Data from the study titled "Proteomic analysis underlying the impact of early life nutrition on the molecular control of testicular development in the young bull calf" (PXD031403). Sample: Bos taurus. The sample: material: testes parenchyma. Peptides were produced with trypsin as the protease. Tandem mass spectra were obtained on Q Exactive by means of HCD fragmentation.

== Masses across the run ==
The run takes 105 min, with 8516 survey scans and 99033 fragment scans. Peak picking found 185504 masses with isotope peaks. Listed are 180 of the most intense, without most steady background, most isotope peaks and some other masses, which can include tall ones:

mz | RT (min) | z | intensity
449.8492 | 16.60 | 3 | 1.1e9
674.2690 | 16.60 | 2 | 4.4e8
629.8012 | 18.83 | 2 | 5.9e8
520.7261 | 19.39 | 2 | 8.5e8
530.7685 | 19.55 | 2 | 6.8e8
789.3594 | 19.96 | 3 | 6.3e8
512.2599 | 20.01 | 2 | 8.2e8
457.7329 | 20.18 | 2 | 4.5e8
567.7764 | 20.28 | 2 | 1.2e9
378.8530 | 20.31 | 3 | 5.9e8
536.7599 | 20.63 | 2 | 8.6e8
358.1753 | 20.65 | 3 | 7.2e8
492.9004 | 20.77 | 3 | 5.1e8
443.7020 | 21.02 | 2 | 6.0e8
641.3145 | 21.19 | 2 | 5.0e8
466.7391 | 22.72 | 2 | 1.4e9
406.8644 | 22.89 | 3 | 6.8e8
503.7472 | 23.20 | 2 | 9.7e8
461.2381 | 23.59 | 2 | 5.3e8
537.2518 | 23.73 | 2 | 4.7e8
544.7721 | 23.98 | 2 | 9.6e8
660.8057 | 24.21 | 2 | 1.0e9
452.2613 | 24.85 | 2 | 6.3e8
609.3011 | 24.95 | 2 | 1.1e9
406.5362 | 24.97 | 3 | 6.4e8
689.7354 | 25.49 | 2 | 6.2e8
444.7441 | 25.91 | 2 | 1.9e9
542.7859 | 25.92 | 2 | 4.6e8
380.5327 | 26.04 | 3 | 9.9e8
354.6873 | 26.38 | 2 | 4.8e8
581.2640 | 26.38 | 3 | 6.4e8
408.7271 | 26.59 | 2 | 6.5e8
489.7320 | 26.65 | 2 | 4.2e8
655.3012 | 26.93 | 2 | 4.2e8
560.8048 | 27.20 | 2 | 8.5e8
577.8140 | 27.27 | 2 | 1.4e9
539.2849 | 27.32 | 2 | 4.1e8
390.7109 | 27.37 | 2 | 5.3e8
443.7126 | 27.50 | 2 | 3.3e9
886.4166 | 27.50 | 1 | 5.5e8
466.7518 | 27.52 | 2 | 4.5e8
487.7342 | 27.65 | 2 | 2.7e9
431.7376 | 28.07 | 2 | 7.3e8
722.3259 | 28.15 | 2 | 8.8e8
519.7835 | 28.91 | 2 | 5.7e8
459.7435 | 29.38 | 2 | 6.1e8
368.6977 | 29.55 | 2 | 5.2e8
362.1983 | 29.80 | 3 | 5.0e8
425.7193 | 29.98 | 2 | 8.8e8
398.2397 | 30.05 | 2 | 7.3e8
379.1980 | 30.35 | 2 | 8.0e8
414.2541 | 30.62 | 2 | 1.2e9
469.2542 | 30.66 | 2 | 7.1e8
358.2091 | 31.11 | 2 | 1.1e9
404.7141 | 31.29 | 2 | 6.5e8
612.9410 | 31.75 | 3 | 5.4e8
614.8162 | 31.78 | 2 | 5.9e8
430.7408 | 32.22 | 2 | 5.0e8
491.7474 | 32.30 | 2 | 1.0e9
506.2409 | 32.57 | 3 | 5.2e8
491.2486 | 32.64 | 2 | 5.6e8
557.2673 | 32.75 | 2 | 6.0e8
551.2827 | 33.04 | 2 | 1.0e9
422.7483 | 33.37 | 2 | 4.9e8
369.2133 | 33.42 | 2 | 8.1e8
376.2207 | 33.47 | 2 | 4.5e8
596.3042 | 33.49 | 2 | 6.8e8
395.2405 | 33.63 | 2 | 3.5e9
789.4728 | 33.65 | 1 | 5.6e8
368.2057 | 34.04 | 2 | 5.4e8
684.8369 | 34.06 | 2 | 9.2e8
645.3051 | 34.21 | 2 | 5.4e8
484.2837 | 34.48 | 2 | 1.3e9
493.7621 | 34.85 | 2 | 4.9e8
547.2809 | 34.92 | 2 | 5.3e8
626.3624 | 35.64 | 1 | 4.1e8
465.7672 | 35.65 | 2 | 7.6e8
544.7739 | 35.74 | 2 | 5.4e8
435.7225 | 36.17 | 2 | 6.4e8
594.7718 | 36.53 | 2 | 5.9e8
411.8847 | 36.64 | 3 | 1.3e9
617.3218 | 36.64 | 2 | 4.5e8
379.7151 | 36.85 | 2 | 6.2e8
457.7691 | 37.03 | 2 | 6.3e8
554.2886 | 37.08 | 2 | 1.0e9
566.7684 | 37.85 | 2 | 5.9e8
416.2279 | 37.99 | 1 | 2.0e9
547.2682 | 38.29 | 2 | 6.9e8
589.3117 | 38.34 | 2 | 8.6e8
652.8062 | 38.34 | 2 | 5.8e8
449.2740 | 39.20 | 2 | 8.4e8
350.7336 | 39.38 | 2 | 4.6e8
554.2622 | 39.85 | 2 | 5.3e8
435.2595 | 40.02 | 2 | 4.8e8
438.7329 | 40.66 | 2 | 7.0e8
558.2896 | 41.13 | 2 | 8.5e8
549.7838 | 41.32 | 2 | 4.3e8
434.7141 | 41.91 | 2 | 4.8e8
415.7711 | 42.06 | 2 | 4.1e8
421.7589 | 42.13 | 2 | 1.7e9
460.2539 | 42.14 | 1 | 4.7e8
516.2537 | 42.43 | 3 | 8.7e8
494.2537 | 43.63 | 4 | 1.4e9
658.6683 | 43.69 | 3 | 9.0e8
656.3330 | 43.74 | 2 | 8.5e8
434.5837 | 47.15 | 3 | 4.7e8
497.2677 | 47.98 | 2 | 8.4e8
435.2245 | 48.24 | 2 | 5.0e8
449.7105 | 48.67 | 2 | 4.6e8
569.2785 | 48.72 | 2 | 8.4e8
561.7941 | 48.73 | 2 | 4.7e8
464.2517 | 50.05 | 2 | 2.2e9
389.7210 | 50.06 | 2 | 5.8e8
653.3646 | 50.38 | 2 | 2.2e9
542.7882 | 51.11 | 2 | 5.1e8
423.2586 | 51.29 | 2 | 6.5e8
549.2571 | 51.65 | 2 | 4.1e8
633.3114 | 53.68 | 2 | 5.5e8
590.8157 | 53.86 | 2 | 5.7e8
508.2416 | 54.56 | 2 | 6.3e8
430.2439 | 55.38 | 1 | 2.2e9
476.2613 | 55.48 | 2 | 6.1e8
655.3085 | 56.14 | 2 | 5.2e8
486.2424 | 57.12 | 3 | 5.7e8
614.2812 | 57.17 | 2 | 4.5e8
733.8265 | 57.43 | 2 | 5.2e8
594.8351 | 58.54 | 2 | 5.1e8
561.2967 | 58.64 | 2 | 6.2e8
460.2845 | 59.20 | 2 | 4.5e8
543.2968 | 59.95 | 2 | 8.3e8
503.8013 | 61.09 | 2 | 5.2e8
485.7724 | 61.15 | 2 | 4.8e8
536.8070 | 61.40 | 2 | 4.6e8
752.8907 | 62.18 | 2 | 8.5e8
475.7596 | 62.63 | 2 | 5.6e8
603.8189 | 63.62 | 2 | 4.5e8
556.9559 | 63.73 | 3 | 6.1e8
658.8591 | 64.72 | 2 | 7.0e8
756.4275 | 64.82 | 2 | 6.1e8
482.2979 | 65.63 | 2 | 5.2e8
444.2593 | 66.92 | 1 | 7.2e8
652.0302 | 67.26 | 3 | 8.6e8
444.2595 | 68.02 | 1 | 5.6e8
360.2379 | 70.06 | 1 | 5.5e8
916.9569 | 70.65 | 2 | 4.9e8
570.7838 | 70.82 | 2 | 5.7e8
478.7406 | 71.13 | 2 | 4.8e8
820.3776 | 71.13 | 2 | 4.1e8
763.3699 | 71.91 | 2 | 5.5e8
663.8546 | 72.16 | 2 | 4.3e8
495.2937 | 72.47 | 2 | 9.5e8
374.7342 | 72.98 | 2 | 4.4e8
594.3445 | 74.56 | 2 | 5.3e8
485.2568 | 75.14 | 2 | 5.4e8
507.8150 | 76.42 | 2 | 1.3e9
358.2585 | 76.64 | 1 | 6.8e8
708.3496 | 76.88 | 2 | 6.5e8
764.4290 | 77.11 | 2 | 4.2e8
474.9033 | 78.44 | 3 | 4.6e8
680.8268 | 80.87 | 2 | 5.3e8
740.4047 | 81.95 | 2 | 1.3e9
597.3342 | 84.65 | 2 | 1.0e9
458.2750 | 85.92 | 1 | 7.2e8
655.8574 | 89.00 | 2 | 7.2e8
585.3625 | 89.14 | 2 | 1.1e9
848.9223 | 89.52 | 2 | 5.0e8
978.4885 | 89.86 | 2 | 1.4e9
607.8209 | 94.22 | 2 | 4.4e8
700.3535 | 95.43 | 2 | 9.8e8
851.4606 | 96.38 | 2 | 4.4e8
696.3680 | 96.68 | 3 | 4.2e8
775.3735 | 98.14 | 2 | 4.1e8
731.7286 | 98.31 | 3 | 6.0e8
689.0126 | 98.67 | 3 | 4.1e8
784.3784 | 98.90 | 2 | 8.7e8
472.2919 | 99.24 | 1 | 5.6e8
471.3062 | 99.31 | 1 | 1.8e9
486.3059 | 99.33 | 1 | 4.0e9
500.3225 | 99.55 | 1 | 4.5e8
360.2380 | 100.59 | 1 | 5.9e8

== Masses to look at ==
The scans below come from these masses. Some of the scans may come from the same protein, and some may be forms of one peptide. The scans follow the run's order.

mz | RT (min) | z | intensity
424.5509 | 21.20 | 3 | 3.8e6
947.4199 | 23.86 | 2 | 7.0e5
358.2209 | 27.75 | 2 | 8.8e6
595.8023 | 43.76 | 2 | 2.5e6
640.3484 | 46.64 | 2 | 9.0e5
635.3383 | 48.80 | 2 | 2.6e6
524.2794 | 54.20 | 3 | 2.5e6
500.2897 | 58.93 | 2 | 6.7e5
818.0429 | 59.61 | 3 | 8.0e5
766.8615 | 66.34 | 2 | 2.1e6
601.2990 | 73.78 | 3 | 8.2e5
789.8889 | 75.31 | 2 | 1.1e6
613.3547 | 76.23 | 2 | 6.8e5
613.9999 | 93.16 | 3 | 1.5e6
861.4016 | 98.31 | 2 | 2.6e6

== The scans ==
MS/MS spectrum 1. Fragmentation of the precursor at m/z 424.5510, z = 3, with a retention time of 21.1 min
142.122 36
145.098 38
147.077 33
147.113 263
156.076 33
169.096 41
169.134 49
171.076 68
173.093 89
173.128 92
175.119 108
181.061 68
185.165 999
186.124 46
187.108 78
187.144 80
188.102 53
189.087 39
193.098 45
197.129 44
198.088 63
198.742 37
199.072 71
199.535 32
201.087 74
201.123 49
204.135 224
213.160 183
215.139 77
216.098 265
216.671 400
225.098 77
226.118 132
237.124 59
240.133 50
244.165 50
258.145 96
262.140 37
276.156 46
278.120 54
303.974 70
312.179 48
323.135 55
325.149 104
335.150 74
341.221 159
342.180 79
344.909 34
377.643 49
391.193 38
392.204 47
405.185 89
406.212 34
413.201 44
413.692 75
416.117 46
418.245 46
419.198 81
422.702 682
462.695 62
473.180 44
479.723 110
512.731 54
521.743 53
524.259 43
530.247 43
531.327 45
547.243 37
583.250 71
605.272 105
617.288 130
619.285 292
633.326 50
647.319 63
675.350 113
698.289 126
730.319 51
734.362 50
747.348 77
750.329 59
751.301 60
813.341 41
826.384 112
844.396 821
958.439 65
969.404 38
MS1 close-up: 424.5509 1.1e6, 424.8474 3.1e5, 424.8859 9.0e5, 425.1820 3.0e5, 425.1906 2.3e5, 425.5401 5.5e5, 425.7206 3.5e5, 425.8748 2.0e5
Assigned peaks: 147.113 -> y1 +K, 262.140 -> y2 +D, 619.285 -> y5 +GHY, 747.348 -> y6 +Q, 844.396 -> y7 +P, 422.702 -> y7²⁺, 958.439 -> y8 +N, 479.723 -> y8²⁺, 530.247 -> y9²⁺ +T, 213.160 -> b2 +VI, 730.319 -> y6-NH3, 826.384 -> y7-H2O, 413.692 -> y7-H2O²⁺, 185.165 -> a2, 187.144 -> int(IT-CO), 188.102 -> int(TN-CO), 197.129 -> int(IT-H2O), 198.088 -> int(TN-H2O), 215.139 -> int(IT), 216.098 -> int(TN), 226.118 -> int(PQ), 473.180 -> int(GHYD), 698.289 -> int(PQGHYD)
Match: VITNPQGHYDK
Est. probability: 99%
Other possibilities: none close
Source protein: C1QC protein (C1QC, Q1RMH5)

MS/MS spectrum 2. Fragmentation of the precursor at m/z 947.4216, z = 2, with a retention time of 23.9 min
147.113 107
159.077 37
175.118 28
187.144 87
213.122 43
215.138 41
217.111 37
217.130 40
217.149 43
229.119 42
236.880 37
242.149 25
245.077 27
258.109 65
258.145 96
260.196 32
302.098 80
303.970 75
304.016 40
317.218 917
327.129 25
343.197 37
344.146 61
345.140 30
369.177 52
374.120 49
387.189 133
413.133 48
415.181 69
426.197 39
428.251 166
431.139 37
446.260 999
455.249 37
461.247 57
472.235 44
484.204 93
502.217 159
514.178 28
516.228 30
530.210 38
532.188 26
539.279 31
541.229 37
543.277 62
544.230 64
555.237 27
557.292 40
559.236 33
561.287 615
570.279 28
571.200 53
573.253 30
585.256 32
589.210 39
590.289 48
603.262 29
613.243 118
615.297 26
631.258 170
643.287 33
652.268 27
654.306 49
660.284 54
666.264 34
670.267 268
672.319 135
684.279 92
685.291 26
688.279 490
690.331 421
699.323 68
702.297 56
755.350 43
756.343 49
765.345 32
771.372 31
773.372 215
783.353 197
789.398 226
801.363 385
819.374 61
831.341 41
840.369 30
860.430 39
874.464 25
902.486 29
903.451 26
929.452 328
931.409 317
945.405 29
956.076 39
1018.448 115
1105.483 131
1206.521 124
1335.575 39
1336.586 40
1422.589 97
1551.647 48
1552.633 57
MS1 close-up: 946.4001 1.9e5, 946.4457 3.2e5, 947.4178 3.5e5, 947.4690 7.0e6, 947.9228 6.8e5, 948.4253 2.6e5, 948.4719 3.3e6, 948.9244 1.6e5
Assigned peaks: 175.118 -> y1 +R, 461.247 -> y4 +GQT, 590.289 -> y5 +E, 931.409 -> y8 +PED, 1018.448 -> y9 +S, 1105.483 -> y10 +S, 1206.521 -> y11 +T, 1335.575 -> y12 +E, 1422.589 -> y13 +S, 1551.647 -> y14 +E, 840.369 -> y15²⁺ +Q, 215.138 -> b2 +TL, 343.197 -> b3 +Q, 472.235 -> b4 +E, 573.253 -> y5-NH3, 688.279 -> y6-NH3, 544.230 -> y10-H2O²⁺, 831.341 -> y15-H2O²⁺, 945.405 -> b9-H2O, 187.144 -> a2, 1336.586 -> y12 M+1
Match: TLQESETSSPEDEGQTR
Est. probability: 99%
Other possibilities: none close
Source protein: Bromodomain containing 7 (BRD7, A0A3Q1MKD4)

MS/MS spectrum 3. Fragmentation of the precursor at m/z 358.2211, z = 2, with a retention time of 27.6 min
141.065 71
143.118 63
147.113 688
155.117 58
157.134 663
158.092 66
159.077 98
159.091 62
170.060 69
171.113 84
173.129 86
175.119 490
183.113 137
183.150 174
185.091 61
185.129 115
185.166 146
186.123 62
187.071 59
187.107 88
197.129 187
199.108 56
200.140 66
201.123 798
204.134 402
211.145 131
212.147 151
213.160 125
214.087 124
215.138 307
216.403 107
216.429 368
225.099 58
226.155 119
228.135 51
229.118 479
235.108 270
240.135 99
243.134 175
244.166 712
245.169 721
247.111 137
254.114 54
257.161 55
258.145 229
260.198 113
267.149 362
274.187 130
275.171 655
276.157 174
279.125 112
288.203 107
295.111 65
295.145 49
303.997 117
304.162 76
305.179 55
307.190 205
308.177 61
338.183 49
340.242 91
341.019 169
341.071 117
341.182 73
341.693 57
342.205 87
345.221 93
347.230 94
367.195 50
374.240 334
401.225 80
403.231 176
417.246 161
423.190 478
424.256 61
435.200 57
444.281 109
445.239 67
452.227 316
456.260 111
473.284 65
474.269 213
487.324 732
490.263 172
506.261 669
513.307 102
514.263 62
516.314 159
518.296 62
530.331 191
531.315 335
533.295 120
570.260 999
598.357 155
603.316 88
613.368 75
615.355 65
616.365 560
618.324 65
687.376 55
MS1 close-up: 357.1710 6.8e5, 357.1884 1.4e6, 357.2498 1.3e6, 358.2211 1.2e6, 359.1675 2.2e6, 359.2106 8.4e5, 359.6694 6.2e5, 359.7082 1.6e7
Assigned peaks: 147.113 -> y1 +K, 204.134 -> y2 +G, 275.171 -> y3 +A, 374.240 -> y4 +V, 487.324 -> y5 +L, 244.166 -> y5²⁺, 616.365 -> y6 +E, 229.118 -> b2 +VE, 342.205 -> b3 +L, 186.123 -> y2-H2O, 187.107 -> y2-NH3, 257.161 -> y3-H2O, 258.145 -> y3-NH3, 598.357 -> y6-H2O, 201.123 -> a2, 228.135 -> int(VAG)
Match: VELVAGK
Est. probability: 99%
Other possibilities: none close
Source protein: MLLT6, PHD finger containing (MLLT6, F1MLY5)

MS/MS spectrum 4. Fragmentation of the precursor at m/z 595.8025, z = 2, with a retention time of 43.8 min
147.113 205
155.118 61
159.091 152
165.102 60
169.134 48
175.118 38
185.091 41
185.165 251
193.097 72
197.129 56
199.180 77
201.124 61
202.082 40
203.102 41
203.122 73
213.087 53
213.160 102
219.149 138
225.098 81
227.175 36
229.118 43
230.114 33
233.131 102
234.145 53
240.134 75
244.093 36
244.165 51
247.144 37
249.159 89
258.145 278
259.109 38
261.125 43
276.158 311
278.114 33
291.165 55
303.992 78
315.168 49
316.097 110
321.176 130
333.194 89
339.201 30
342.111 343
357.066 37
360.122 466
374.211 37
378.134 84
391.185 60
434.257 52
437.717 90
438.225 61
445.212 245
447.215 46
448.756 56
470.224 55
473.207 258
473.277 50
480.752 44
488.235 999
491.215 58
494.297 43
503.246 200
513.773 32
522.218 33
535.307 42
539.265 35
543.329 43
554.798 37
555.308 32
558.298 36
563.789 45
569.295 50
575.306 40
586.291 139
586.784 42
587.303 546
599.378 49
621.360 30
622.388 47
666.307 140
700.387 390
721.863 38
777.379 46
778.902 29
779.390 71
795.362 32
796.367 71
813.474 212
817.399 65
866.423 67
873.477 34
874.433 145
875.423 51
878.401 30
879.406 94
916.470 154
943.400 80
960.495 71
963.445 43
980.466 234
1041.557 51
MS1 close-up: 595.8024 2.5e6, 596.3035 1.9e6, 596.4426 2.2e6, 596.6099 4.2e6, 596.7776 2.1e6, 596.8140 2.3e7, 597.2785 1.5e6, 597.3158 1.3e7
Assigned peaks: 147.113 -> y1 +K, 276.158 -> y2 +E, 391.185 -> y3 +D, 488.235 -> y4 +P, 587.303 -> y5 +V, 700.387 -> y6 +I, 813.474 -> y7 +I, 960.495 -> y8 +M[Oxidation], 480.752 -> y8²⁺, 378.134 -> b3 +ETM[Oxidation], 491.215 -> b4 +I, 258.145 -> y2-H2O, 470.224 -> y4-H2O, 569.295 -> y5-H2O, 448.756 -> y8-CH4SO²⁺, 213.087 -> b2-H2O, 360.122 -> b3-H2O, 473.207 -> b4-H2O, 586.291 -> b5-H2O, 203.102 -> a2, 169.134 -> int(VP-CO), 185.165 -> int(IV-CO), 197.129 -> int(VP), 199.180 -> int(II-CO), 213.160 -> int(IV), 227.175 -> int(II), 233.131 -> int(M[Oxidation]I-CO), 261.125 -> int(M[Oxidation]I), 374.211 -> int(M[Oxidation]II), 473.277 -> int(M[Oxidation]IIV)
Match: ETM[Oxidation]IIVPDEK
Est. probability: 99%
Other possibilities: none close
Source protein: Mimecan (OGN, P19879)

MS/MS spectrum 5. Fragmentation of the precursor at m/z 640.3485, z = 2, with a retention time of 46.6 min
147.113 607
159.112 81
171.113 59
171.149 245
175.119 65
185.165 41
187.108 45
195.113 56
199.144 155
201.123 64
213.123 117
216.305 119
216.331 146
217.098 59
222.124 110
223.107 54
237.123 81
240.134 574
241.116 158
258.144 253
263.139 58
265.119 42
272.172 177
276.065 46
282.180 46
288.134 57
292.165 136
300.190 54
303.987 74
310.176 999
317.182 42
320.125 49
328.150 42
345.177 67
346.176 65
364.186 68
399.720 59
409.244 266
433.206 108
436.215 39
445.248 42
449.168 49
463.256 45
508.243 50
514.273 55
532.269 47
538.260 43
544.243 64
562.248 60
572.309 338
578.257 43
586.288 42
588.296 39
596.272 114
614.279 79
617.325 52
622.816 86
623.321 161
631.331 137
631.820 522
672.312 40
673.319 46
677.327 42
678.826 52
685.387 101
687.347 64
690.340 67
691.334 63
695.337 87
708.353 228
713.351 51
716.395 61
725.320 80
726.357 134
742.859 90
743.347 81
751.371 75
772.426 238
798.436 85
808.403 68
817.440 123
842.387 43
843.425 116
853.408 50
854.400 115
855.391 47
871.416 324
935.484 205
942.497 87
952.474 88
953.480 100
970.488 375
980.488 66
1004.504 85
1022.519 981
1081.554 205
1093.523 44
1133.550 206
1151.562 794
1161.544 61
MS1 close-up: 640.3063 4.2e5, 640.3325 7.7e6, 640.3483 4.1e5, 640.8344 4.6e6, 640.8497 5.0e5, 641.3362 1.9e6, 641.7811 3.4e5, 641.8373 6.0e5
Assigned peaks: 147.113 -> y1 +K, 617.325 -> y5, 716.395 -> y6 +V, 817.440 -> y7 +T, 1081.554 -> y9 +TY, 199.144 -> b2 +VV, 300.190 -> b3 +T, 463.256 -> b4 +Y, 532.269 -> y9-H2O²⁺, 282.180 -> b3-H2O, 445.248 -> b4-H2O, 171.149 -> a2
Match: VVTYTVDQLNK
Est. probability: 90%
Other possibilities: none close
Source protein: Endothelial protein C receptor (PROCR, Q28105)
Probably co-isolated: KESYSIYVYK [z=2] - 258.144 -> b2, 310.176 -> y2, 345.177 -> b3, 409.244 -> y3, 508.243 -> b4, 572.309 -> y4, 685.387 -> y5, 708.353 -> b6, 772.426 -> y6, 871.416 -> b7, 935.484 -> y7, 970.488 -> b8, 1022.519 -> y8, 1133.550 -> b9, 1151.562 -> y9

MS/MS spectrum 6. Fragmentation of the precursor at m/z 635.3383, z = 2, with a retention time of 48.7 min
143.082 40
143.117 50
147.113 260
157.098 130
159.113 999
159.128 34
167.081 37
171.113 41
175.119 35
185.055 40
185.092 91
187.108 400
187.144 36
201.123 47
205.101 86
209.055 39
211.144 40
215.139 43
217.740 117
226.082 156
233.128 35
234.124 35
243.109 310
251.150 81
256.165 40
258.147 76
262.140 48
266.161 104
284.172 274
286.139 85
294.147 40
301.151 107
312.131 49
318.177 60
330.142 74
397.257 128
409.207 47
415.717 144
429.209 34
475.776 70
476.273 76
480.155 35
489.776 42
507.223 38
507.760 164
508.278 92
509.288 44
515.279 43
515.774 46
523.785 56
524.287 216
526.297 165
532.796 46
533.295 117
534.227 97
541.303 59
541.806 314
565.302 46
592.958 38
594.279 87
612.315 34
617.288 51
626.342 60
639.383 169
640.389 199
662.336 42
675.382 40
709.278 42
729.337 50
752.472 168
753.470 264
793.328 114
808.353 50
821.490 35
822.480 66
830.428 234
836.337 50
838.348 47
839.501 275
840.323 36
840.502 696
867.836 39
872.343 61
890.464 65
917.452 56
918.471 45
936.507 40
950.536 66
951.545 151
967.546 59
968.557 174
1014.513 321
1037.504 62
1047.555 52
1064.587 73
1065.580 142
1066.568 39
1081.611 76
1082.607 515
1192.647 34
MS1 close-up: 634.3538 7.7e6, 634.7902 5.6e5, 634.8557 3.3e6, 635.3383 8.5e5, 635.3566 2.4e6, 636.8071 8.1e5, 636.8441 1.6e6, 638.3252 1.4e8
Assigned peaks: 147.113 -> y1 +K, 262.140 -> y2 +D, 662.336 -> y6, 830.428 -> y8 +PA, 415.717 -> y8²⁺, 917.452 -> y9 +S, 1014.513 -> y10 +P, 507.760 -> y10²⁺, 143.082 -> b2 +AA, 256.165 -> b3 +L
Match: AALPSPALSAEDK
Est. probability: 90%
Other possibilities: none close
Source protein: Tyrosine-protein phosphatase non-receptor type 23 (PTPN23, E1BIU7)

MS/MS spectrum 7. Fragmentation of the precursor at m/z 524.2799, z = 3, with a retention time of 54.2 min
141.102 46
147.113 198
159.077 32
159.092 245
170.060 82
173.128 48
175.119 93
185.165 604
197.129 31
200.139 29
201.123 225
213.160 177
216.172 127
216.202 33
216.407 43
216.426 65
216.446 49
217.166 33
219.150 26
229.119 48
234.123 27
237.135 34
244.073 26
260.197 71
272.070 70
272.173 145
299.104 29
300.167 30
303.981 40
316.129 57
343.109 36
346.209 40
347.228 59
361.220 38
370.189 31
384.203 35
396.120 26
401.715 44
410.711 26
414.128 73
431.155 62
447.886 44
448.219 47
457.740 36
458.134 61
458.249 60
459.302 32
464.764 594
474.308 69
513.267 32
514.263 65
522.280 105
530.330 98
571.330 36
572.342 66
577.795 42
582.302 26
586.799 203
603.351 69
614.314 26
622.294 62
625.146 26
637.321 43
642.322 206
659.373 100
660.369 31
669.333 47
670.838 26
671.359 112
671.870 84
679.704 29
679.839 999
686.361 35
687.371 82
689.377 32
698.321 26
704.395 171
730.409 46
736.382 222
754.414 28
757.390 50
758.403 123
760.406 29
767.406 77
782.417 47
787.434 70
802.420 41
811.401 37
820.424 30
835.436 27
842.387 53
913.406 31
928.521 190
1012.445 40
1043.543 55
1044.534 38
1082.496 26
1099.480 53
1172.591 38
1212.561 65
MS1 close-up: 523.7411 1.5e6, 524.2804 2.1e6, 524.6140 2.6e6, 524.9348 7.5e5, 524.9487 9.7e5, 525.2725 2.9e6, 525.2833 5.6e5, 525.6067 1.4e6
Assigned peaks: 147.113 -> y1 +K, 260.197 -> y2 +I, 347.228 -> y3 +S, 928.521 -> y8, 464.764 -> y8²⁺, 1043.543 -> y9 +D, 522.280 -> y9²⁺, 1172.591 -> y10 +E, 586.799 -> y10²⁺, 679.839 -> y11²⁺ +W, 736.382 -> y12²⁺ +L, 213.160 -> b2 +VL, 811.401 -> b7, 577.795 -> y10-H2O²⁺, 670.838 -> y11-H2O²⁺, 185.165 -> a2, 173.128 -> int(SI-CO), 201.123 -> int(SI), 316.129 -> int(WE), 431.155 -> int(WED), 582.302 -> int(PARQE), 669.333 -> int(PARQES), 159.092 -> imm. W
Match: VLWEDPARQESIK
Est. probability: 99%
Other possibilities: none close
Source protein: Dehydrogenase/reductase SDR family member 4 (DHRS4, Q8SPU8)

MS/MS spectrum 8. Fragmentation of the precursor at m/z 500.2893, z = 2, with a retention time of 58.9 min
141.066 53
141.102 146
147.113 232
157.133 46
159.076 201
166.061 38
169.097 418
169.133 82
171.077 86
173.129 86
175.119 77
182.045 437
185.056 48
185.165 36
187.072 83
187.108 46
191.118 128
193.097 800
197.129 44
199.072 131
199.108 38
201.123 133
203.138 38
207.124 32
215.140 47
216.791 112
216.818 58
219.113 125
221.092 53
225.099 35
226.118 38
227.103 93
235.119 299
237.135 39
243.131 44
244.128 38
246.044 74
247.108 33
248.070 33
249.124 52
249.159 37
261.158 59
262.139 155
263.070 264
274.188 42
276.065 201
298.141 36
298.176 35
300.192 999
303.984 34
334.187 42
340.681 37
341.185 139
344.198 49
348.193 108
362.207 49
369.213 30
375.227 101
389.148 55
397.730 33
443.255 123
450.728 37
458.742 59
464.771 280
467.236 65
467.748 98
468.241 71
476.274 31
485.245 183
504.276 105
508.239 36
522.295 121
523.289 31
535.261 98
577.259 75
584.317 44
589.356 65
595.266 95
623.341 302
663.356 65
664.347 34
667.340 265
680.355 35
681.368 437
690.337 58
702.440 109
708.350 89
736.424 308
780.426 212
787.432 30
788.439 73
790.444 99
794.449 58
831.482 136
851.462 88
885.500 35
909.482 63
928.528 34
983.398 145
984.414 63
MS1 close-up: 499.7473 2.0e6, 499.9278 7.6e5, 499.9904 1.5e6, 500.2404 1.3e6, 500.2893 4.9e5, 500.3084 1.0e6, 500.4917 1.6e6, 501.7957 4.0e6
Assigned peaks: 147.113 -> y1 +K, 476.274 -> y4 +ESL, 589.356 -> y5 +I, 702.440 -> y6 +I, 831.482 -> y7 +E, 928.528 -> y8 +P, 464.771 -> y8²⁺, 169.097 -> b2 +AP, 298.141 -> b3 +E, 141.102 -> a2
Match: APEIIESLK
Est. probability: 90%
Other possibilities: none close
Source protein: Paired amphipathic helix protein Sin3b (SIN3B, E1BGW5)
Probably co-isolated: FAIYETVR [z=2] - 175.119 -> y1, 219.113 -> b2, 274.188 -> y2, 504.276 -> y4, 667.340 -> y5, 780.426 -> y6, 851.462 -> y7

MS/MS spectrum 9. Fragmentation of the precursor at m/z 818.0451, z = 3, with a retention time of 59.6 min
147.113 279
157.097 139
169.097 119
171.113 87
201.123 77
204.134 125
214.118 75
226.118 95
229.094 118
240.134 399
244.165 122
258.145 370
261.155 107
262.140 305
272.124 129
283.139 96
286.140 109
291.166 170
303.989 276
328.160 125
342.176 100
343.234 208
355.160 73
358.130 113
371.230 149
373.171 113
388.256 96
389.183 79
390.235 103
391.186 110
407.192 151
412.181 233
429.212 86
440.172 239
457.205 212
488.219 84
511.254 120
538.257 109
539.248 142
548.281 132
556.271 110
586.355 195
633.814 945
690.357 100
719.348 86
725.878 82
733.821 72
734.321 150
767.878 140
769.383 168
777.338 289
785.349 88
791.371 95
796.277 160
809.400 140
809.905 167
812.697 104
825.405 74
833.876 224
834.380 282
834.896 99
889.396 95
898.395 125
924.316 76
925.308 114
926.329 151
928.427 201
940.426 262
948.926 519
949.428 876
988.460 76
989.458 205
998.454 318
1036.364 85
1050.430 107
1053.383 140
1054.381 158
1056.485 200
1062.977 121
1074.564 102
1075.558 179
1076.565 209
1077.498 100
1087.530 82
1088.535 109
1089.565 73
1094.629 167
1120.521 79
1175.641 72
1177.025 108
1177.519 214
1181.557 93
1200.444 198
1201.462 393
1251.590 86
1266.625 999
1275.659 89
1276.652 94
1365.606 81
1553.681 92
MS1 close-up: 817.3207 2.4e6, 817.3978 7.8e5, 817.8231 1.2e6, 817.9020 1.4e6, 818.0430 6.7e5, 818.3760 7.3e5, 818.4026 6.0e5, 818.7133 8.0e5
Assigned peaks: 147.113 -> y1 +K, 262.140 -> y2 +D, 391.186 -> y3 +E, 538.257 -> y4 +F, 825.405 -> y7 +SSL, 940.426 -> y8 +D, 1077.498 -> y9 +H, 539.248 -> y9²⁺, 1365.606 -> y13, 733.821 -> y14²⁺ +T, 1553.681 -> y15 +S, 777.338 -> y15²⁺, 833.876 -> y16²⁺ +L, 898.395 -> y17²⁺ +E, 948.926 -> y18²⁺ +T, 998.454 -> y19²⁺ +V, 1062.977 -> y20²⁺ +E, 1177.025 -> y23²⁺ +GGN, 157.097 -> b2 +VG, 214.118 -> b3 +G, 328.160 -> b4 +N, 457.205 -> b5 +E, 556.271 -> b6 +V, 1087.530 -> b11, 373.171 -> y3-H2O, 889.396 -> y17-H2O²⁺, 989.458 -> y19-H2O²⁺, 440.172 -> b5-NH3, 949.428 -> b20-NH3²⁺, 429.212 -> a5, 229.094 -> int(GGN), 834.380 -> y16²⁺ M+1, 1088.535 -> b11 M+1, 1177.519 -> y23²⁺ M+1
Match: VGGNEVTELSTGSSGHDSSLFEDK
Est. probability: 99%
Other possibilities: none close
Source protein: Bromodomain containing 7 (BRD7, A0A3Q1MKD4)

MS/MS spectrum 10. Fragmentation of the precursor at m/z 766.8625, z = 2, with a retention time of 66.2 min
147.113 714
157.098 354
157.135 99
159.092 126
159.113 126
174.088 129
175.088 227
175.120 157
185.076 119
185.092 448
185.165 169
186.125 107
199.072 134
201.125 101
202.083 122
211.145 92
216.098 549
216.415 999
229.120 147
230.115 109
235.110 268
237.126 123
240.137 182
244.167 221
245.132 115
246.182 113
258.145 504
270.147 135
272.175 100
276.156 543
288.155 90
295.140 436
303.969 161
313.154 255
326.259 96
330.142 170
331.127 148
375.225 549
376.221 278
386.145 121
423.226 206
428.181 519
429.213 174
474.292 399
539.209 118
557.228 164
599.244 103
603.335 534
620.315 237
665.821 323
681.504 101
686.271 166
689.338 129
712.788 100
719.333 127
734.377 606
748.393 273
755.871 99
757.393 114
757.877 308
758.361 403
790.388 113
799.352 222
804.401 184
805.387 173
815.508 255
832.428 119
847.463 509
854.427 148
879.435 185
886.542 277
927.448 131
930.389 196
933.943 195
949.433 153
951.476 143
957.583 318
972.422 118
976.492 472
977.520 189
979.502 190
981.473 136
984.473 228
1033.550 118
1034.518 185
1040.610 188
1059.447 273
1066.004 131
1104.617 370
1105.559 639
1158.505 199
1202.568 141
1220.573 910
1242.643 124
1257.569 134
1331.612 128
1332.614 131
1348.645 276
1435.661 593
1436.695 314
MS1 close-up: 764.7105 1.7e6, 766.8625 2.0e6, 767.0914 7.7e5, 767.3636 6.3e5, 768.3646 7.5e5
Assigned peaks: 147.113 -> y1 +K, 276.156 -> y2 +E, 375.225 -> y3 +V, 474.292 -> y4 +V, 603.335 -> y5 +E, 734.377 -> y6 +M, 847.463 -> y7 +L, 976.492 -> y8 +E, 1105.559 -> y9 +E, 1220.573 -> y10 +D, 1348.645 -> y11 +Q, 1435.661 -> y12 +S, 185.092 -> b2 +PS, 313.154 -> b3 +Q, 428.181 -> b4 +D, 557.228 -> b5 +E, 686.271 -> b6 +E, 799.352 -> b7 +L, 930.389 -> b8 +M, 1059.447 -> b9 +E, 1158.505 -> b10 +V, 1257.569 -> b11 +V, 258.145 -> y2-H2O, 1202.568 -> y10-H2O, 1331.612 -> y11-NH3, 665.821 -> y11-H2O²⁺, 295.140 -> b3-H2O, 539.209 -> b5-H2O, 157.098 -> a2, 758.361 -> precursor-NH3²⁺, 201.125 -> int(EV-CO), 216.098 -> int(SQ), 229.120 -> int(EV), 245.132 -> int(LM), 331.127 -> int(SQD), 1332.614 -> y11-NH3 M+1
Match: PSQDEELMEVVEK
Est. probability: 99%
Other possibilities: none close
Source protein: Serine/arginine repetitive matrix 2 (SRRM2, A0A3Q1M0D6)

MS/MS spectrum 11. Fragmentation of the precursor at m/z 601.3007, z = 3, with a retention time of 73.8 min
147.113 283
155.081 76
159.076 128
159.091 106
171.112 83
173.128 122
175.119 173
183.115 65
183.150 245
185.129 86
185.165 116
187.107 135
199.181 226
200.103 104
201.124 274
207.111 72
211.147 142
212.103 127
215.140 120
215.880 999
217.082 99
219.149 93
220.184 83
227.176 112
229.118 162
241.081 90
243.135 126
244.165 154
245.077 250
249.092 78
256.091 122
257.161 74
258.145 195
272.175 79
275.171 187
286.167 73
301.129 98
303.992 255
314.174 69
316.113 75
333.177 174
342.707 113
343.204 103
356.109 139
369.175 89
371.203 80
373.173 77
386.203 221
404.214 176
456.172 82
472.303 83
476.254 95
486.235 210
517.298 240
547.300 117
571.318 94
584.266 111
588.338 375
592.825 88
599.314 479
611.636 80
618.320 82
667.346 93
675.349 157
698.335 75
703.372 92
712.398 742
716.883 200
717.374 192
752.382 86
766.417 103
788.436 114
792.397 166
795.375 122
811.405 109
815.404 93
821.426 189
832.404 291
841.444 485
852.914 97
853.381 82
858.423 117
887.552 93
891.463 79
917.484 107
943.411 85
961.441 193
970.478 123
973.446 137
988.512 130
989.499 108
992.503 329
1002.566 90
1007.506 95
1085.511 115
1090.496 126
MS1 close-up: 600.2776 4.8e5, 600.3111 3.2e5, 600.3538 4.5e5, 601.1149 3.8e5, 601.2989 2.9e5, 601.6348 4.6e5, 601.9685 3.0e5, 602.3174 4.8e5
Assigned peaks: 147.113 -> y1 +K, 275.171 -> y2 +Q, 404.214 -> y3 +E, 517.298 -> y4 +L, 588.338 -> y5 +A, 717.374 -> y6 +E, 832.404 -> y7 +D, 961.441 -> y8 +E, 1090.496 -> y9 +E, 371.203 -> b3 +DVR, 486.235 -> b4 +D, 599.314 -> b5 +L, 712.398 -> b6 +L, 841.444 -> b7 +E, 970.478 -> b8 +E, 1085.511 -> b9 +D, 257.161 -> y2-H2O, 258.145 -> y2-NH3, 386.203 -> y3-H2O, 187.107 -> a2, 343.204 -> a3, 571.318 -> a5, 316.113 -> int(DEA)
Match: DVRDLLEEDEALEQK
Est. probability: 99%
Other possibilities: none close
Source protein: Tyrosine-protein phosphatase non-receptor type 23 (PTPN23, E1BIU7)

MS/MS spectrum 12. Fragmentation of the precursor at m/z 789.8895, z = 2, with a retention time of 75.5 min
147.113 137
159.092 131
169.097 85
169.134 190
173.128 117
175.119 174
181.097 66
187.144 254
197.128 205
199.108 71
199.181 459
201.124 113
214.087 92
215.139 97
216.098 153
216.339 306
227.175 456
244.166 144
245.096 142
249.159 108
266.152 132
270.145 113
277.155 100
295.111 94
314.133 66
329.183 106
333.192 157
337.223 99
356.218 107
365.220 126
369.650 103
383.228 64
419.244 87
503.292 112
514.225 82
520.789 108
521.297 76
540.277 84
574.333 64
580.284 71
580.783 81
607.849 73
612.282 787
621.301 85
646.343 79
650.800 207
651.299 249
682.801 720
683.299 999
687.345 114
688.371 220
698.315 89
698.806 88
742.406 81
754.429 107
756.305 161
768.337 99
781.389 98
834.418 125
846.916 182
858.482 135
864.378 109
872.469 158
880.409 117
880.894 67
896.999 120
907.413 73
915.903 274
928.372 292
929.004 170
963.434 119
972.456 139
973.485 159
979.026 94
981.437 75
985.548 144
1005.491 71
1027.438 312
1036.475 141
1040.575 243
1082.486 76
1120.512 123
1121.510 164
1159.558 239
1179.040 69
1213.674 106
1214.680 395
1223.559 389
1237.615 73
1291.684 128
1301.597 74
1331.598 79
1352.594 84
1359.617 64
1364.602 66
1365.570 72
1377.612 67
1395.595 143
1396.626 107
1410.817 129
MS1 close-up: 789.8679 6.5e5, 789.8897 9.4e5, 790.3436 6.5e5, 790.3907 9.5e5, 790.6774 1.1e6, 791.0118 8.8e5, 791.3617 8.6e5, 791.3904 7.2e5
Assigned peaks: 175.119 -> y1 +R, 419.244 -> y3 +ML, 621.301 -> y5 +SD, 768.337 -> y6 +M[Oxidation], 928.372 -> y7 +C[Carbamidomethyl], 1027.438 -> y8 +V, 514.225 -> y8²⁺, 1223.559 -> y10 +PV, 612.282 -> y10²⁺, 1352.594 -> y11 +E, 227.175 -> b2 +LL, 356.218 -> b3 +E, 963.434 -> y8-CH4SO, 1159.558 -> y10-CH4SO, 580.284 -> y10-CH4SO²⁺, 199.181 -> a2, 580.783 -> y10-CH4SO²⁺ M+1
Match: LLEPVVC[Carbamidomethyl]M[Oxidation]SDMLR
Est. probability: 99%
Other possibilities: none close
Source protein: Vacuolar protein sorting-associated protein 4B (VPS4B, Q0VD48)

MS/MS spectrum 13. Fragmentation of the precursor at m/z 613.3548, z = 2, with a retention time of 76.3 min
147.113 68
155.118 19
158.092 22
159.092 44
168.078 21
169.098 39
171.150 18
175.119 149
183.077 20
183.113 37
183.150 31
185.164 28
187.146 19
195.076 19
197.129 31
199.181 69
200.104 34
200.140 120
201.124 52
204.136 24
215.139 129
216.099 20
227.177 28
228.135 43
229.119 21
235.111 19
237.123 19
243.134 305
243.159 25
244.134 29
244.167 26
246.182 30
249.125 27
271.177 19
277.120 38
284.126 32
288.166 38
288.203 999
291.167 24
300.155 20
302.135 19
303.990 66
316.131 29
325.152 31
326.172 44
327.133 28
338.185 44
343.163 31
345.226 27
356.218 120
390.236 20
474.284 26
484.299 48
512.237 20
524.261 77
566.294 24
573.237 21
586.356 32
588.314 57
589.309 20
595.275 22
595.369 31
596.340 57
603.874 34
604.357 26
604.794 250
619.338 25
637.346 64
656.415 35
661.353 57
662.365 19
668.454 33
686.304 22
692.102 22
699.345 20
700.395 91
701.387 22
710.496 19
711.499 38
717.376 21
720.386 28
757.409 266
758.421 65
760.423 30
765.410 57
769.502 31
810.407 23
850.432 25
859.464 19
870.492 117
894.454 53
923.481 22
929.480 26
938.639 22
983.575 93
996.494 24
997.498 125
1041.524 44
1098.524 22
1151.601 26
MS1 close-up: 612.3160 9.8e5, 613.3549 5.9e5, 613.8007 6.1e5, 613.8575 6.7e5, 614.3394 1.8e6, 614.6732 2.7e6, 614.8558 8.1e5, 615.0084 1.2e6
Assigned peaks: 147.113 -> y1 +K, 246.182 -> y2 +V, 700.395 -> y6, 757.409 -> y7 +G, 870.492 -> y8 +L, 983.575 -> y9 +L, 243.134 -> b2 +LE, 356.218 -> b3 +L, 215.139 -> a2, 604.357 -> precursor-H2O²⁺, 284.126 -> int(GPE), 326.172 -> int(PEV)
Match: LELLGPEVEVK
Est. probability: 99%
Other possibilities: none close
Source protein: USH1 protein network component harmonin binding protein 1 (USHBP1, Q08DY7)

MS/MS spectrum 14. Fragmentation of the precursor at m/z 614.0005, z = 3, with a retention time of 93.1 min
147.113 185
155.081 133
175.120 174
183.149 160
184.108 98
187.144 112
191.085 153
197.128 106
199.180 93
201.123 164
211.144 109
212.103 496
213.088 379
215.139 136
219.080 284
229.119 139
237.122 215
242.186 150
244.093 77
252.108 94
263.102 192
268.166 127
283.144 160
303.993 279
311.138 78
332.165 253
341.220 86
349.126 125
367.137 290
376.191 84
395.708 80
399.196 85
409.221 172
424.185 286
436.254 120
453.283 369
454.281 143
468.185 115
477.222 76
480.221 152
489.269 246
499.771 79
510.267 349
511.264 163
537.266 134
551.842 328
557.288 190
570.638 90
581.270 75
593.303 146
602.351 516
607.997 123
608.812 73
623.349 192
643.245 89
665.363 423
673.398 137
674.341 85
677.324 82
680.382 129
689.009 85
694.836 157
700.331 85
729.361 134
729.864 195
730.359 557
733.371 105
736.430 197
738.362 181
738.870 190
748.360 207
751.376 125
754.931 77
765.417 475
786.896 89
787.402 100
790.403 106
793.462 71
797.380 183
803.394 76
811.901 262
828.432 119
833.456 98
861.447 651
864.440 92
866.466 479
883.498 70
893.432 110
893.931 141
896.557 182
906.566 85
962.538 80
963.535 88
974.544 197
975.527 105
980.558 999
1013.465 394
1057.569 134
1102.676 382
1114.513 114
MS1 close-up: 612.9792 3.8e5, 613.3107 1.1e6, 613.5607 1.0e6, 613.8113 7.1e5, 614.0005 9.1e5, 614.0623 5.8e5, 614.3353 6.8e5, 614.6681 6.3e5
Assigned peaks: 147.113 -> y1 +K, 489.269 -> y4 +DQV, 602.351 -> y5 +L, 765.417 -> y6 +Y, 866.466 -> y7 +T, 211.144 -> b2 +LP, 790.403 -> b7, 395.708 -> b7²⁺, 861.447 -> b8 +A, 1057.569 -> b10-H2O, 183.149 -> a2, 833.456 -> a8, 607.997 -> precursor-H2O³⁺
Match: LPVHVEDALTYLDQVK
Est. probability: 99%
Other possibilities: none close
Source protein: Paired amphipathic helix protein Sin3b (SIN3B, E1BGW5)

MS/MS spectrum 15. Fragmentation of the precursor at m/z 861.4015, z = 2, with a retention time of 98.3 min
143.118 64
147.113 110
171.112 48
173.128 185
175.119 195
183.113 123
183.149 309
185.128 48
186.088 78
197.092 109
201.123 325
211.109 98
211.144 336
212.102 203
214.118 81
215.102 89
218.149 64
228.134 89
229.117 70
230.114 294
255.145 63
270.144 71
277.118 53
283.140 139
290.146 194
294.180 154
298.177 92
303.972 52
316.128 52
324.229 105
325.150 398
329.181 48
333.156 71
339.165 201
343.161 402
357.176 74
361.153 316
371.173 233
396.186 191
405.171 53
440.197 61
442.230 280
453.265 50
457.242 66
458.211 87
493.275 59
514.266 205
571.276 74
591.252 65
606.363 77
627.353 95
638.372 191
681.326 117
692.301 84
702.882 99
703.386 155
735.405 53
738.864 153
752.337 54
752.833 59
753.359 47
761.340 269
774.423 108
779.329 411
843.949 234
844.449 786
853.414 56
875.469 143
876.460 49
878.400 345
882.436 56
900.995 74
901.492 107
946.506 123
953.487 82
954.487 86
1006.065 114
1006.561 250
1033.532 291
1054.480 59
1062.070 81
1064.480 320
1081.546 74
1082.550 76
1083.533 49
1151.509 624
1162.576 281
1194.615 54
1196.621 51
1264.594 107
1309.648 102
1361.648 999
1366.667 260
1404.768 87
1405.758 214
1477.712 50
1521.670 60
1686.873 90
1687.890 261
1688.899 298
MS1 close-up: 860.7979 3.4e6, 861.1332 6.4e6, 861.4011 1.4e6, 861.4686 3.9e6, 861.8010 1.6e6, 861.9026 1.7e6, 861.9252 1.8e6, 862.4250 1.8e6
Assigned peaks: 175.119 -> y1 +R, 290.146 -> y2 +D, 405.171 -> y3 +D, 591.252 -> y4 +W, 692.301 -> y5 +T, 779.329 -> y6 +S, 878.400 -> y7 +V, 1064.480 -> y8 +W, 1151.509 -> y9 +S, 1264.594 -> y10 +I, 1361.648 -> y11 +P, 681.326 -> y11²⁺, 1521.670 -> y12 +C[Carbamidomethyl], 761.340 -> y12²⁺, 201.123 -> b2 +SL, 361.153 -> b3 +C[Carbamidomethyl], 458.211 -> b4 +P, 752.337 -> y12-H2O²⁺, 752.833 -> y12-NH3²⁺, 183.113 -> b2-H2O, 440.197 -> b4-H2O, 173.128 -> a2, 333.156 -> a3, 298.177 -> int(PIS), 371.173 -> int(LC[Carbamidomethyl]P)
Match: SLC[Carbamidomethyl]PISWVSTWDDR
Est. probability: 99%
Other possibilities: none close
Source protein: Cytochrome c oxidase subunit 6B1 (COX6B1, P00429)

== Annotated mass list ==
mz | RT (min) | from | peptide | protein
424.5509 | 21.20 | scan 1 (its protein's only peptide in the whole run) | VITNPQGHYDK | C1QC (rests on one peptide)
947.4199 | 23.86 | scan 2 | TLQESETSSPEDEGQTR | BRD7
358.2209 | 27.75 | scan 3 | VELVAGK | MLLT6
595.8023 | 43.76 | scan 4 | ETM[Oxidation]IIVPDEK | OGN
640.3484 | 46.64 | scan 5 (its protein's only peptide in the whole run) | VVTYTVDQLNK | PROCR (rests on one peptide)
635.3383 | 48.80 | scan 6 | AALPSPALSAEDK | PTPN23
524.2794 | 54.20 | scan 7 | VLWEDPARQESIK | DHRS4
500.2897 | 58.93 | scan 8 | APEIIESLK | SIN3B
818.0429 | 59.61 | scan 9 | VGGNEVTELSTGSSGHDSSLFEDK | BRD7
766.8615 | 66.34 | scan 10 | PSQDEELMEVVEK | SRRM2
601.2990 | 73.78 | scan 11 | DVRDLLEEDEALEQK | PTPN23
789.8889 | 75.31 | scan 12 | LLEPVVC[Carbamidomethyl]M[Oxidation]SDMLR | VPS4B
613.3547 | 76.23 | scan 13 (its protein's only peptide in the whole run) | LELLGPEVEVK | USHBP1 (rests on one peptide)
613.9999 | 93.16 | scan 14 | LPVHVEDALTYLDQVK | SIN3B
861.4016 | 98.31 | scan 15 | SLC[Carbamidomethyl]PISWVSTWDDR | COX6B1

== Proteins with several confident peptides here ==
- Scans 2 and 9: 2 peptides of Bromodomain containing 7 (BRD7, A0A3Q1MKD4). These scans cover residues 70-93 and 516-532 of its 692 residues.
- Scans 6 and 11: 2 peptides of Tyrosine-protein phosphatase non-receptor type 23 (PTPN23, E1BIU7). These scans cover residues 458-472 and 538-550 of its 1617 residues.
- Scans 8 and 14: 2 peptides of Paired amphipathic helix protein Sin3b (SIN3B, E1BGW5). These scans cover residues 33-48 and 516-524 of its 1122 residues.